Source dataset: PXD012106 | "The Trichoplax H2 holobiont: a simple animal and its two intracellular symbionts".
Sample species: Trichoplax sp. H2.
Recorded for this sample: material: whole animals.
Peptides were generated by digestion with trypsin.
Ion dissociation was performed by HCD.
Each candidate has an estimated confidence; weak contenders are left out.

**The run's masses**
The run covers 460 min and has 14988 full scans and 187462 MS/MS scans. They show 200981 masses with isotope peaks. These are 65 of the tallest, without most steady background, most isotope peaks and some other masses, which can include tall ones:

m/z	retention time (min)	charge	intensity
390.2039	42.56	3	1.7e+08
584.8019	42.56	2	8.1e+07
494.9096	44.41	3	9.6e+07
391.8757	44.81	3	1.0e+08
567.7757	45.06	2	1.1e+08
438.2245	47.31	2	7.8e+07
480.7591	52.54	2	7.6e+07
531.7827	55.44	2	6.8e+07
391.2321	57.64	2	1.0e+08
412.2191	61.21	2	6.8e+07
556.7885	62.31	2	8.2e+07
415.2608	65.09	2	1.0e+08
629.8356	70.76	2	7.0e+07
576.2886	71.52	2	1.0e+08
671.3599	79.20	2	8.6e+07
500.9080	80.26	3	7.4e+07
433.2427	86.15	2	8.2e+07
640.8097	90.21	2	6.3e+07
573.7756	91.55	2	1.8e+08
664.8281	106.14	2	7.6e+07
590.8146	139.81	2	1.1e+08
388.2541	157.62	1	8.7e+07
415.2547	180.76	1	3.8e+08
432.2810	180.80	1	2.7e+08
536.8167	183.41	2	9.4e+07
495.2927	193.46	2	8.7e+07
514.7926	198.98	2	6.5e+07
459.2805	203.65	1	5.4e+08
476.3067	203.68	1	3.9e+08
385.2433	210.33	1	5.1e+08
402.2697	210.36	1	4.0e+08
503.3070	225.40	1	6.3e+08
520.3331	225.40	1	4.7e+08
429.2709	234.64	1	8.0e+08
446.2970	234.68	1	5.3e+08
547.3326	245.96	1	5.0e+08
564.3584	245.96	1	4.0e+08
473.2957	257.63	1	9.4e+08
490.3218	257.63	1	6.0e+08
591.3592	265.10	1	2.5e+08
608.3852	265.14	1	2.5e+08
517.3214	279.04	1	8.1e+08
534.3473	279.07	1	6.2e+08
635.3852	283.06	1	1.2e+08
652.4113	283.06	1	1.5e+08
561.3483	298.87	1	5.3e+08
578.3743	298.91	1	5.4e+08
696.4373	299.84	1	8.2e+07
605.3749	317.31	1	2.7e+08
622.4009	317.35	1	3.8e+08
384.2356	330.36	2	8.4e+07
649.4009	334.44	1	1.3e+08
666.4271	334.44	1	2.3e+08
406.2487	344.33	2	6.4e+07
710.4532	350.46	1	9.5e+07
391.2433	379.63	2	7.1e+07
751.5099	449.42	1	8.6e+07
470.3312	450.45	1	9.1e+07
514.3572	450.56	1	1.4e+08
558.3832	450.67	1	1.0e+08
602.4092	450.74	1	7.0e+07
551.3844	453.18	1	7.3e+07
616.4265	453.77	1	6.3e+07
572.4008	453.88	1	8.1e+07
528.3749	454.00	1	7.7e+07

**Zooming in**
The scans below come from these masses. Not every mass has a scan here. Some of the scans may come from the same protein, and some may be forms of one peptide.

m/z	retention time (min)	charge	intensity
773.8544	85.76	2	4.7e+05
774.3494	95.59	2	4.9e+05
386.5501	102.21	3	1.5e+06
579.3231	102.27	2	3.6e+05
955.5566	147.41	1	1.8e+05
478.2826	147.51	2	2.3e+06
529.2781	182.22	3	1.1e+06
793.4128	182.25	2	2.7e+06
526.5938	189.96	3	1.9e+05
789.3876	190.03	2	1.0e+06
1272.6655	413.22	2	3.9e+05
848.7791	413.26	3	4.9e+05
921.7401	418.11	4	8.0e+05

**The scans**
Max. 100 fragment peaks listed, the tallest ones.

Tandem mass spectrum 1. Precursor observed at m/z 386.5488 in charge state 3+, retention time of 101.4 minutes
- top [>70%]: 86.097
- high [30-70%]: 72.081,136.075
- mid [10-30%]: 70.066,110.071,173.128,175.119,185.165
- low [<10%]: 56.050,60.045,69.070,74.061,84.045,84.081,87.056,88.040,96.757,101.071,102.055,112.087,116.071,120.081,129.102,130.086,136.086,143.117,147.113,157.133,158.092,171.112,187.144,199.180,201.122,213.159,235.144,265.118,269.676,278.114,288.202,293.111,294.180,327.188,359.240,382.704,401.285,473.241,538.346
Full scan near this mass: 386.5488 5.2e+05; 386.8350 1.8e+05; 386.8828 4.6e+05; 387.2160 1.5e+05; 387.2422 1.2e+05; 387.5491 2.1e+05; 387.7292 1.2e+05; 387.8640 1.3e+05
Labelled peaks: 175.12 (y1), 288.20 (y2), 401.29 (y3), 538.35 (y4), 269.68 (y4++), 327.19 (y5++), 473.24 (y7++), 213.16 (b2), 158.09 (y1-NH3), 382.70 (y6-H2O++), 185.17 (a2), 265.12 (internal-YE-CO), 293.11 (internal-YE), 72.08 (V immonium), 84.05 (E-H2O immonium), 86.10 (L/I immonium), 88.04 (D immonium), 102.06 (E immonium), 110.07 (H immonium), 112.09 (R-NH3 immonium), 136.08 (Y immonium)
Best match: IVYEDHIIR (prob. 99%)

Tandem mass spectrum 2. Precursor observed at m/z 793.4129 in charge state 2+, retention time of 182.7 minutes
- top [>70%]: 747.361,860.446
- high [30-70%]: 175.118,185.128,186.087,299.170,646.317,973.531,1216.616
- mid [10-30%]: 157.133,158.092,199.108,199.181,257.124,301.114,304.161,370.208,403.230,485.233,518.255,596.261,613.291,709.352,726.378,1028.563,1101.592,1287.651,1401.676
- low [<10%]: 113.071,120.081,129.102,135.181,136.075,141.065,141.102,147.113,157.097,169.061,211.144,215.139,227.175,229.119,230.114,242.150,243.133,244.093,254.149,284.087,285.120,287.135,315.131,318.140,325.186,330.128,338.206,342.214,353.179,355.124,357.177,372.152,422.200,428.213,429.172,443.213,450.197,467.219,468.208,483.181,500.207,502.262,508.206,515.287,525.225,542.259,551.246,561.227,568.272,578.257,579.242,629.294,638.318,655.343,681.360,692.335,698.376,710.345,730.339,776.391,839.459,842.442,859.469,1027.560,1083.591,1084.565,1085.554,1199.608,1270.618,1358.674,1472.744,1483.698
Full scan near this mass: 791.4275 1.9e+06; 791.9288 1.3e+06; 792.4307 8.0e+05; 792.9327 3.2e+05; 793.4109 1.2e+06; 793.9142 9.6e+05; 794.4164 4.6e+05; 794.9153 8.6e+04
Labelled peaks: 175.12 (y1), 304.16 (y2), 403.23 (y3), 518.26 (y4), 646.32 (y5), 747.36 (y6), 860.45 (y7), 973.53 (y8), 1101.59 (y9), 1216.62 (y10), 1287.65 (y11), 1472.74 (y13), 185.13 (b2), 299.17 (b3), 370.21 (b4), 485.23 (b5), 613.29 (b6), 726.38 (b7), 839.46 (b8), 158.09 (y1-NH3), 287.14 (y2-NH3), 629.29 (y5-NH3), 730.34 (y6-NH3), 842.44 (y7-H2O), 1084.57 (y9-NH3), 1270.62 (y11-NH3), 353.18 (b4-NH3), 467.22 (b5-H2O), 468.21 (b5-NH3), 596.26 (b6-NH3), 709.35 (b7-NH3), 157.13 (a2), 342.21 (a4), 186.09 (internal-AN), 199.18 (internal-LL-CO), 215.14 (internal-LT), 227.18 (internal-LL), 229.12 (internal-VE), 230.11 (internal-TQ), 242.15 (internal-QL), 244.09 (internal-DQ), 257.12 (internal-ANA), 301.11 (internal-NAD), 315.13 (internal-ADQ), 357.18 (internal-DQL), 372.15 (internal-ANAD), 428.21 (internal-ADQL), 429.17 (internal-NADQ)
Best match: IANADQLLTQDVER (prob. 99%)

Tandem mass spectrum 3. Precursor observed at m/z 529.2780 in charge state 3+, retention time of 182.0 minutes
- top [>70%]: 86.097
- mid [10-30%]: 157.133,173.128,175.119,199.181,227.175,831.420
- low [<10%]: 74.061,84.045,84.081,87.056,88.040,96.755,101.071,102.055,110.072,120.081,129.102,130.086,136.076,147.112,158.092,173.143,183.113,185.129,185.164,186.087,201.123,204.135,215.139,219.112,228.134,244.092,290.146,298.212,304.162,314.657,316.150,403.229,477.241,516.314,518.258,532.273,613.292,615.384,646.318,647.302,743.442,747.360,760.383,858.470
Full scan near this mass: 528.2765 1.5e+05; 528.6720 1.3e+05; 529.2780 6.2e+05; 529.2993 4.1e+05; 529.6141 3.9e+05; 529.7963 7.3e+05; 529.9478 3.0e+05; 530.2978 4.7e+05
Same neutral mass as scan 2, at another charge. Shared peaks include that scan's b2, b6, y1, y2, y3, y4, y5 and y6.
Labelled peaks: 175.12 (y1), 304.16 (y2), 403.23 (y3), 518.26 (y4), 646.32 (y5), 747.36 (y6), 185.13 (b2), 613.29 (b6), 158.09 (y1-NH3), 314.66 (y5-H2O++), 157.13 (a2), 186.09 (internal-AN), 199.18 (internal-LL-CO), 215.14 (internal-LT), 227.18 (internal-LL), 244.09 (internal-DQ), 74.06 (T immonium), 84.05 (E-H2O immonium), 86.10 (L/I immonium), 87.06 (N immonium), 88.04 (D immonium), 101.07 (Q immonium), 102.06 (E immonium)
Best match: IANADQLLTQDVER (prob. 99%)
Likely interfering peptide: SLDQVLLDR, charge 2, m/z 529.80; its peaks: 201.12 (b2), 290.15 (y2), 316.15 (b3), 516.31 (y4), 615.38 (y5), 743.44 (y6), 858.47 (y7)

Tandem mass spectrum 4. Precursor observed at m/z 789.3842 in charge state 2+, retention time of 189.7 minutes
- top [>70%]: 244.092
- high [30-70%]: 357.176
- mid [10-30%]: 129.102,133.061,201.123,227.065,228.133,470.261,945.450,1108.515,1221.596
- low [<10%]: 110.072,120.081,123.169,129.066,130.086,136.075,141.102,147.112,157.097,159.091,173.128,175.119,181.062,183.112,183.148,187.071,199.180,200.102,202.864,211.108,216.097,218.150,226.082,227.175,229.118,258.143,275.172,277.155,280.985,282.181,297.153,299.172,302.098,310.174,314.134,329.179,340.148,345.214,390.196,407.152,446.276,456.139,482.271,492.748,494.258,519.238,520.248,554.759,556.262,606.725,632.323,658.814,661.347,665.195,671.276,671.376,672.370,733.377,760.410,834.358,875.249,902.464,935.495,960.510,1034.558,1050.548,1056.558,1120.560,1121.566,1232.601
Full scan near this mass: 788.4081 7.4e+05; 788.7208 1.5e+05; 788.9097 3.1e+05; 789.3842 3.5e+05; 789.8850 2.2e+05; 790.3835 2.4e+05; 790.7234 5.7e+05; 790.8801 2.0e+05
Labelled peaks: 147.11 (y1), 275.17 (y2), 390.20 (y3), 519.24 (y4), 632.32 (y5), 733.38 (y6), 945.45 (y8), 1108.52 (y9), 554.76 (y9++), 1221.60 (y10), 244.09 (b2), 357.18 (b3), 470.26 (b4), 129.10 (y1-H2O), 130.09 (y1-NH3), 258.14 (y2-NH3), 226.08 (b2-H2O), 227.07 (b2-NH3), 340.15 (b3-NH3), 216.10 (a2), 329.18 (a3), 199.18 (internal-II-CO), 227.18 (internal-II), 277.16 (internal-IY), 314.13 (internal-PDT), 556.26 (internal-PDTLE), 136.08 (Y immonium)
Best match: DQIIYPDTLEDQK (prob. 90%)

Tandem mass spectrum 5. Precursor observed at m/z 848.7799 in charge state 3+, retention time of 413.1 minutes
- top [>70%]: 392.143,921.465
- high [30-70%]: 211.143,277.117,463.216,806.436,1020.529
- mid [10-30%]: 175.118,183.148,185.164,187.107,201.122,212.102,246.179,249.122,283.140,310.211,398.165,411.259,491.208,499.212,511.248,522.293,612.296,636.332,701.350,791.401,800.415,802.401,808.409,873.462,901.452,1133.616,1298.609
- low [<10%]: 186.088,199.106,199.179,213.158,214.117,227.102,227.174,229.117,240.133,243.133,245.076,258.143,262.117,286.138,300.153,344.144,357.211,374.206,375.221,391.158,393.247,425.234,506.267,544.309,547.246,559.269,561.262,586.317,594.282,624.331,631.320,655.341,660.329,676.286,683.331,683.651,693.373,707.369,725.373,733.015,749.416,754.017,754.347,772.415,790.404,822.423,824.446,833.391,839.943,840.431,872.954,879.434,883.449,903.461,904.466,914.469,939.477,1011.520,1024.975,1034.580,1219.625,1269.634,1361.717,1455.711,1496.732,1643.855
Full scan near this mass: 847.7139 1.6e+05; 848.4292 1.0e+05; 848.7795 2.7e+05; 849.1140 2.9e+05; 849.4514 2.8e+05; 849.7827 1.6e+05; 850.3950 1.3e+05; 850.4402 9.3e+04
Labelled peaks: 246.18 (y2), 375.22 (y3), 522.29 (y4), 636.33 (y5), 749.42 (y6), 806.44 (y7), 921.47 (y8), 1020.53 (y9), 1133.62 (y10), 1361.72 (y12), 1643.86 (y15), 822.42 (y15++), 872.95 (y16++), 277.12 (b2), 392.14 (b3), 491.21 (b4), 701.35 (b6), 800.42 (b7), 901.45 (b8), 1298.61 (b12), 357.21 (y3-H2O), 903.46 (y8-H2O), 683.33 (b6-H2O), 883.45 (b8-H2O), 249.12 (a2), 463.22 (a4), 772.42 (a7), 873.46 (a8), 183.15 (internal-PL-CO), 185.16 (internal-LV-CO), 186.09 (internal-NA), 199.11 (internal-TP), 199.18 (internal-LL-CO), 201.12 (internal-VT), 211.14 (internal-PL), 212.10 (internal-PN), 213.16 (internal-LV), 227.17 (internal-LL), 229.12 (internal-DL), 245.08 (internal-ED), 262.12 (internal-NF), 283.14 (internal-PNA), 286.14 (internal-DGL), 300.15 (internal-ADL), 310.21 (internal-VPL), 344.14 (internal-EDV), 391.16 (internal-NFE), 398.17 (internal-PNAD), 411.26 (internal-PLVT), 425.23 (internal-DVPL), 511.25 (internal-PNADL), 624.33 (internal-PNADLL), 904.47 (y8-H2O isotope)
Best match: FEDVPLVTPNADLLVDGLNFEVK (prob. 99%)

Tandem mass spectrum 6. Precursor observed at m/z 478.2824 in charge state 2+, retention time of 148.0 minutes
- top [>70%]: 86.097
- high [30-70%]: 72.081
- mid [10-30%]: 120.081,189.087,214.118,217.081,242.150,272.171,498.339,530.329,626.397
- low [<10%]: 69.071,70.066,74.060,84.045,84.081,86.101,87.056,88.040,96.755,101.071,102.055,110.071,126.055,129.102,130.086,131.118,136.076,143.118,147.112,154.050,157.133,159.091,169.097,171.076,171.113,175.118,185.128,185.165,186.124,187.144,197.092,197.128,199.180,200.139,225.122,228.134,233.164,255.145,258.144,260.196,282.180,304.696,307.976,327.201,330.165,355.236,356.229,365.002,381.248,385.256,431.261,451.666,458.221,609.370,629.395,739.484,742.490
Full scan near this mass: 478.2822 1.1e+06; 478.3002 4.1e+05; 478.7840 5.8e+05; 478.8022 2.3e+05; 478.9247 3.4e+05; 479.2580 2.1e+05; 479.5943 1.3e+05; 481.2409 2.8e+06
Labelled peaks: 175.12 (y1), 272.17 (y2), 385.26 (y3), 498.34 (y4), 626.40 (y5), 739.48 (y6), 217.08 (b2), 330.17 (b3), 458.22 (b4), 255.15 (y2-NH3), 609.37 (y5-NH3), 189.09 (a2), 242.15 (internal-IQ), 355.24 (internal-IQI), 70.07 (P immonium), 84.05 (E-H2O immonium), 86.10 (L/I immonium), 101.07 (Q immonium), 102.06 (E immonium)
Best match: SEIQILPR (prob. 99%)
Likely interfering peptide: VNLVVGNLK, charge 2, m/z 478.30; its peaks: 147.11 (y1), 214.12 (b2), 260.20 (y2), 327.20 (b3), 431.26 (y4), 530.33 (y5), 629.40 (y6)

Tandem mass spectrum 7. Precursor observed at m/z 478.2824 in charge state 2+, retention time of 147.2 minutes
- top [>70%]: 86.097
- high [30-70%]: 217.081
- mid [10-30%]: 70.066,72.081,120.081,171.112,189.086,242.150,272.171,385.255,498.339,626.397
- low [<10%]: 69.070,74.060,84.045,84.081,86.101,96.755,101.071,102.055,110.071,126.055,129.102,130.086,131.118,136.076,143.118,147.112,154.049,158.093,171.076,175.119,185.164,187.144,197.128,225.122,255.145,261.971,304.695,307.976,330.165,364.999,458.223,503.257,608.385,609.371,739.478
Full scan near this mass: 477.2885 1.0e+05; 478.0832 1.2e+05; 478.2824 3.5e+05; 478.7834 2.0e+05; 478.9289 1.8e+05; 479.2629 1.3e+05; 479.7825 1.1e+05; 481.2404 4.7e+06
The same precursor as scan 6. Shared peaks include that scan's b3, b4, y1, y2, y3, y4, y5 and y6.
Labelled peaks: 175.12 (y1), 272.17 (y2), 385.26 (y3), 498.34 (y4), 626.40 (y5), 739.48 (y6), 217.08 (b2), 330.17 (b3), 458.22 (b4), 158.09 (y1-NH3), 255.15 (y2-NH3), 609.37 (y5-NH3), 189.09 (a2), 242.15 (internal-IQ), 70.07 (P immonium), 84.05 (E-H2O immonium), 86.10 (L/I immonium), 101.07 (Q immonium), 102.06 (E immonium)
Best match: SEIQILPR (prob. 99%)

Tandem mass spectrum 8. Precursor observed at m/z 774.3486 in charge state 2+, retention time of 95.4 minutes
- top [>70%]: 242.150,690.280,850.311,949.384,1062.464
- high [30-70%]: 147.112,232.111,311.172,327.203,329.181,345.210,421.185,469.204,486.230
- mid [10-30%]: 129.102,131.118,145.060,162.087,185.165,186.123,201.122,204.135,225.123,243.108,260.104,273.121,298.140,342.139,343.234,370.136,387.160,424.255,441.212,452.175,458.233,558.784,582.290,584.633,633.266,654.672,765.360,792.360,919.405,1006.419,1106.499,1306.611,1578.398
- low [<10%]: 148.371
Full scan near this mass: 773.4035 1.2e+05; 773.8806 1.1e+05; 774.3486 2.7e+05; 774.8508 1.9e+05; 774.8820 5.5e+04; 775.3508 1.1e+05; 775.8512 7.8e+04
Labelled peaks: 147.11 (y1), 204.14 (y2), 421.19 (y4), 633.27 (y6), 690.28 (y7), 850.31 (y8), 949.38 (y9), 1062.46 (y10), 145.06 (b2), 273.12 (b3), 387.16 (b4), 486.23 (b5), 129.10 (y1-H2O), 186.12 (y2-H2O), 370.14 (b4-NH3), 469.20 (b5-NH3), 582.29 (b6-NH3), 458.23 (a5), 765.36 (parent-H2O++), 232.11 (internal-VC[+57.0215]-CO), 243.11 (internal-QN), 260.10 (internal-VC[+57.0215]), 327.20 (internal-NVL)
Best match: SGQNVLVC[+57.0215]GPN[+0.9840]GC[+57.0215]GK (prob. 98%)

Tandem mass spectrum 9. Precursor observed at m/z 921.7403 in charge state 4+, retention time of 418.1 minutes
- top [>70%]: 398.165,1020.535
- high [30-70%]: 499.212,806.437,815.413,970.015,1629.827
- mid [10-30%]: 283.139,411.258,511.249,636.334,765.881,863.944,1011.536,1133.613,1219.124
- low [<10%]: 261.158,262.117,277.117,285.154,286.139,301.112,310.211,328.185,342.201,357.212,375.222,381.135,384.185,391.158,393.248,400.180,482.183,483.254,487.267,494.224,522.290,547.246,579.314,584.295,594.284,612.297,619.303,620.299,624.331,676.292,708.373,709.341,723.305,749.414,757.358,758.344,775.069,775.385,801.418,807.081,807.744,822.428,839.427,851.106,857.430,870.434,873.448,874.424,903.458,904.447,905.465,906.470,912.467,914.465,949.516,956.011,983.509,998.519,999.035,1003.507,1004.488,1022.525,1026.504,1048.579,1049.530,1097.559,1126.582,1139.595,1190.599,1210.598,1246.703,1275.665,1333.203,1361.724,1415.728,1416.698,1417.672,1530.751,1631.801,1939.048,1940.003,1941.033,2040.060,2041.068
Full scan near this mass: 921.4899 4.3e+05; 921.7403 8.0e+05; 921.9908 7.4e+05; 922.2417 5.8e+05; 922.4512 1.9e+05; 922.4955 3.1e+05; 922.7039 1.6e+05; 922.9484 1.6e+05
Labelled peaks: 375.22 (y3), 522.29 (y4), 636.33 (y5), 749.41 (y6), 806.44 (y7), 1020.54 (y9), 1133.61 (y10), 1246.70 (y11), 1361.72 (y12), 822.43 (y15++), 1190.60 (y31+++), 620.30 (b5), 757.36 (b6), 870.43 (b7), 983.51 (b8), 1415.73 (b11), 708.37 (b11++), 1530.75 (b12), 765.88 (b12++), 1629.83 (b13), 815.41 (b13++), 863.94 (b14++), 1939.05 (b16), 970.02 (b16++), 2040.06 (b17), 1219.12 (b21++), 1275.67 (b22++), 357.21 (y3-H2O), 619.30 (y5-NH3), 903.46 (y8-H2O), 904.45 (y8-NH3), 1003.51 (y9-NH3), 1940.00 (y18-NH3), 483.25 (b8-H2O++), 1011.54 (b17-H2O++), 1210.60 (b21-NH3++), 262.12 (internal-NF), 277.12 (internal-FE), 283.14 (internal-PNA), 285.15 (internal-GLN), 286.14 (internal-DGL), 301.11 (internal-NAD), 310.21 (internal-VPL), 328.19 (internal-LVD), 342.20 (internal-DLL), 384.19 (internal-TPNA), 391.16 (internal-NFE), 398.17 (internal-PNAD), 400.18 (internal-DGLN), 411.26 (internal-PLVT), 511.25 (internal-PNADL), 624.33 (internal-PNADLL), 2041.07 (b17 isotope)
Best match: IVYEDHIIRFEDVPLVTPNADLLVDGLNFEVK selected as M+1 (prob. 99%)

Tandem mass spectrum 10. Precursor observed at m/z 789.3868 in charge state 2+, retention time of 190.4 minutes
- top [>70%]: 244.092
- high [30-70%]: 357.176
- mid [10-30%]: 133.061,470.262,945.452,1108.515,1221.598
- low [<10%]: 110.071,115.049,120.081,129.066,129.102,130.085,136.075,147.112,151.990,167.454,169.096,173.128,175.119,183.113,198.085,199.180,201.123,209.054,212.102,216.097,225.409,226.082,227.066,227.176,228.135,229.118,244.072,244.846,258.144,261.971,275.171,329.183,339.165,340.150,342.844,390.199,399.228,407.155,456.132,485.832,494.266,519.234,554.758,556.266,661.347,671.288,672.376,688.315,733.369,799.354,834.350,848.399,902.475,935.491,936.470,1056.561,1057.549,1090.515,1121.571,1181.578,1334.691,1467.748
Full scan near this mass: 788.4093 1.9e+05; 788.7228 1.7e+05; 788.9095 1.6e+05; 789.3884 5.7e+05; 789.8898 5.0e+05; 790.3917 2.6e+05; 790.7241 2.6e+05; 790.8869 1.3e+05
The same precursor as scan 4. The peaks in common include scan 4's y2, y3, y4, y6, y8, y9, y9++ and y10.
Labelled peaks: 147.11 (y1), 275.17 (y2), 390.20 (y3), 519.23 (y4), 733.37 (y6), 848.40 (y7), 945.45 (y8), 1108.52 (y9), 554.76 (y9++), 1221.60 (y10), 1334.69 (y11), 244.09 (b2), 357.18 (b3), 470.26 (b4), 129.10 (y1-H2O), 130.09 (y1-NH3), 258.14 (y2-NH3), 1090.52 (y9-H2O), 226.08 (b2-H2O), 227.07 (b2-NH3), 339.17 (b3-H2O), 340.15 (b3-NH3), 216.10 (a2), 329.18 (a3), 199.18 (internal-II-CO), 227.18 (internal-II), 671.29 (internal-PDTLED), 136.08 (Y immonium)
Best match: DQIIYPDTLEDQK (prob. 99%)

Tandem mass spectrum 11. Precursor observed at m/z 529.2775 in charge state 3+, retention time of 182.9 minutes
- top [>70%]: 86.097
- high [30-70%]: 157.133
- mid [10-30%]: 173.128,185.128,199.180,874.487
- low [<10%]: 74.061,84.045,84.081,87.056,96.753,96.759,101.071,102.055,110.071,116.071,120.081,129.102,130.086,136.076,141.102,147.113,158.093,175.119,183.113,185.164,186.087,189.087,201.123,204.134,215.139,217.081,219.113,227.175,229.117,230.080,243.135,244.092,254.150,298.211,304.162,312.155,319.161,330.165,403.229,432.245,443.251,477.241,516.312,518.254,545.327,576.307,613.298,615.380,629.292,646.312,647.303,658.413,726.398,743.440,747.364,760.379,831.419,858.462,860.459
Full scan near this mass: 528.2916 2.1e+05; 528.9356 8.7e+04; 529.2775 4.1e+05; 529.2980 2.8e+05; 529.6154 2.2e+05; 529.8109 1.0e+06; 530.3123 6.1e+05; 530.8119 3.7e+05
The same neutral mass as scan 2, at another charge and at about the same time. Shared peaks include scan 2's b2, b6, y1, y2, y3, y4, y5 and y6.
Labelled peaks: 175.12 (y1), 304.16 (y2), 403.23 (y3), 518.25 (y4), 646.31 (y5), 747.36 (y6), 185.13 (b2), 613.30 (b6), 158.09 (y1-NH3), 629.29 (y5-NH3), 157.13 (a2), 186.09 (internal-AN), 199.18 (internal-LL-CO), 201.12 (internal-VE-CO), 215.14 (internal-LT), 227.18 (internal-LL), 229.12 (internal-VE), 244.09 (internal-DQ), 74.06 (T immonium), 84.05 (E-H2O immonium), 86.10 (L/I immonium), 87.06 (N immonium), 101.07 (Q immonium), 102.06 (E immonium)
Best match: IANADQLLTQDVER (prob. 99%)
Likely interfering peptide: AISELILDGK, charge 2, m/z 529.81; its peaks: 147.11 (y1), 204.13 (y2), 319.16 (y3), 432.25 (y4), 545.33 (y5), 658.41 (y6), 874.49 (y8)

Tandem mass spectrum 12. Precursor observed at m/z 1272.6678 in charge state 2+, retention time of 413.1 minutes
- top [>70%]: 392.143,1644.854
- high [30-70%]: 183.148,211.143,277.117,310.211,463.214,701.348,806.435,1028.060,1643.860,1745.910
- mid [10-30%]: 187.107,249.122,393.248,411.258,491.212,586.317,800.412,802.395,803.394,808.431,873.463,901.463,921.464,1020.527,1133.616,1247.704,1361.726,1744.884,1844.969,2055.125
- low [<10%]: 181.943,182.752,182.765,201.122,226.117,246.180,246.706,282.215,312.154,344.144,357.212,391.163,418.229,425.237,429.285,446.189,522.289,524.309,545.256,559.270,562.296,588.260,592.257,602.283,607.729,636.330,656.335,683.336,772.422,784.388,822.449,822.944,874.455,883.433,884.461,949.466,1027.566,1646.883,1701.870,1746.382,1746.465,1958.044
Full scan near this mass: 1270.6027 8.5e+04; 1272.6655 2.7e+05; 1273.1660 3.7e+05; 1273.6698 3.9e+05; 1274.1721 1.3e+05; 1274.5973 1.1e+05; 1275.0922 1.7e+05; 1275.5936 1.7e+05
Same neutral mass as scan 5, in a different charge state and at about the same time. Recurring here: that scan's y4, y5, y7, y8, y9, y10, y12 and y15.
Labelled peaks: 246.18 (y2), 522.29 (y4), 636.33 (y5), 806.44 (y7), 921.46 (y8), 1020.53 (y9), 1133.62 (y10), 1361.73 (y12), 1643.86 (y15), 1744.88 (y16), 1027.57 (y19++), 277.12 (b2), 392.14 (b3), 491.21 (b4), 588.26 (b5), 701.35 (b6), 800.41 (b7), 901.46 (b8), 357.21 (y3-H2O), 683.34 (b6-H2O), 249.12 (a2), 463.21 (a4), 772.42 (a7), 873.46 (a8), 310.21 (internal-VPL), 312.15 (internal-DVP), 344.14 (internal-EDV), 391.16 (internal-NFE), 411.26 (internal-PLVT), 425.24 (internal-DVPL)
Best match: FEDVPLVTPNADLLVDGLNFEVK (prob. 99%)

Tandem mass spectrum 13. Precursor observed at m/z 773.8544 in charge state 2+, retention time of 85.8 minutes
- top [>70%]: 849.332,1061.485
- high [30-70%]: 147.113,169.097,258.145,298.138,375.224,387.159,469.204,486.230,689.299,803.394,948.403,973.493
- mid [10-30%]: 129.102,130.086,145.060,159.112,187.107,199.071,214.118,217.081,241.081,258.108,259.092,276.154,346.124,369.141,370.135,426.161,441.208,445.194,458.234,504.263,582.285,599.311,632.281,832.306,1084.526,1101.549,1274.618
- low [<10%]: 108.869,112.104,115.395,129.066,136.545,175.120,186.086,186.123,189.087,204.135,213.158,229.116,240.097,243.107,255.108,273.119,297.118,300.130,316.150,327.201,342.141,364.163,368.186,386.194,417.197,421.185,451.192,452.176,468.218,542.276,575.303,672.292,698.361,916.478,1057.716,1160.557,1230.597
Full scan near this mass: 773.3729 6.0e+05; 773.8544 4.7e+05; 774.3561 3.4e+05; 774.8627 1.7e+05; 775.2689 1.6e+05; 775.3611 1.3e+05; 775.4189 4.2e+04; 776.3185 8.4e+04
Relative to scan 8, this peptide measures about 0.99 Da lighter. Shared peaks include scan 8's b2, b3, b4, b5, y1, y2 and y4. Moved by the same mass: scan 8's y6 to 632.28, y7 to 689.30, y8 to 849.33, y9 to 948.40, y10 to 1061.49.
Labelled peaks: 147.11 (y1), 204.14 (y2), 364.16 (y3), 421.19 (y4), 632.28 (y6), 689.30 (y7), 849.33 (y8), 948.40 (y9), 1061.49 (y10), 1160.56 (y11), 145.06 (b2), 273.12 (b3), 387.16 (b4), 486.23 (b5), 599.31 (b6), 129.10 (y1-H2O), 130.09 (y1-NH3), 186.12 (y2-H2O), 187.11 (y2-NH3), 832.31 (y8-NH3), 255.11 (b3-H2O), 370.14 (b4-NH3), 468.22 (b5-H2O), 469.20 (b5-NH3), 582.29 (b6-NH3), 458.23 (a5), 186.09 (internal-GQ), 213.16 (internal-VL), 214.12 (internal-NV), 243.11 (internal-QN), 300.13 (internal-GQN), 327.20 (internal-NVL)
Best match: SGQNVLVC[+57.0215]GPNGC[+57.0215]GK (prob. 90%)
Likely interfering peptide: VSEEQGLNNAEVEK, charge 2, m/z 773.37; its peaks: 276.15 (y2), 316.15 (b3), 375.22 (y3), 445.19 (b4), 504.26 (y4), 575.30 (y5), 973.49 (y9), 1101.55 (y10), 1230.60 (y11)

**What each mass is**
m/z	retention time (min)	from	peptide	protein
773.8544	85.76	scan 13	SGQNVLVC[+57.0215]GPNGC[+57.0215]GK	ABC transporter domain-containing protein (B3RQH0)
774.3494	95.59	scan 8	SGQNVLVC[+57.0215]GPN[+0.9840]GC[+57.0215]GK	ABC transporter domain-containing protein (B3RQH0)
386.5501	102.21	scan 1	IVYEDHIIR	ABC transporter domain-containing protein (B3RQH0)
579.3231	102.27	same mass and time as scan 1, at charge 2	IVYEDHIIR	ABC transporter domain-containing protein (B3RQH0)
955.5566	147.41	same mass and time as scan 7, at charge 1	SEIQILPR	ABC transporter domain-containing protein (B3RQH0)
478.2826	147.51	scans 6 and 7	SEIQILPR	ABC transporter domain-containing protein (B3RQH0)
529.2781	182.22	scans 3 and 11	IANADQLLTQDVER	ABC transporter domain-containing protein (B3RQH0)
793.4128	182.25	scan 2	IANADQLLTQDVER	ABC transporter domain-containing protein (B3RQH0)
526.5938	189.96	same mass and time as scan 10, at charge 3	DQIIYPDTLEDQK	ABC transporter domain-containing protein (B3RQH0)
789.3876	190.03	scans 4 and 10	DQIIYPDTLEDQK	ABC transporter domain-containing protein (B3RQH0)
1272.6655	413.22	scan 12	FEDVPLVTPNADLLVDGLNFEVK	ABC transporter domain-containing protein (B3RQH0)
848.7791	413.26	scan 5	FEDVPLVTPNADLLVDGLNFEVK	ABC transporter domain-containing protein (B3RQH0)
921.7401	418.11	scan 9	IVYEDHIIRFEDVPLVTPNADLLVDGLNFEVK selected as M+1	ABC transporter domain-containing protein (B3RQH0)

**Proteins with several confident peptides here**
- Scans 1, 2, 3, 4, 5, 6, 7, 8, 9, 10, 11, 12 and 13: 7 peptides of ABC transporter domain-containing protein (TRIADDRAFT_54985, B3RQH0, Trichoplax adhaerens). These scans cover residues 39-46, 125-138, 371-417 and 459-471 of its 608 residues.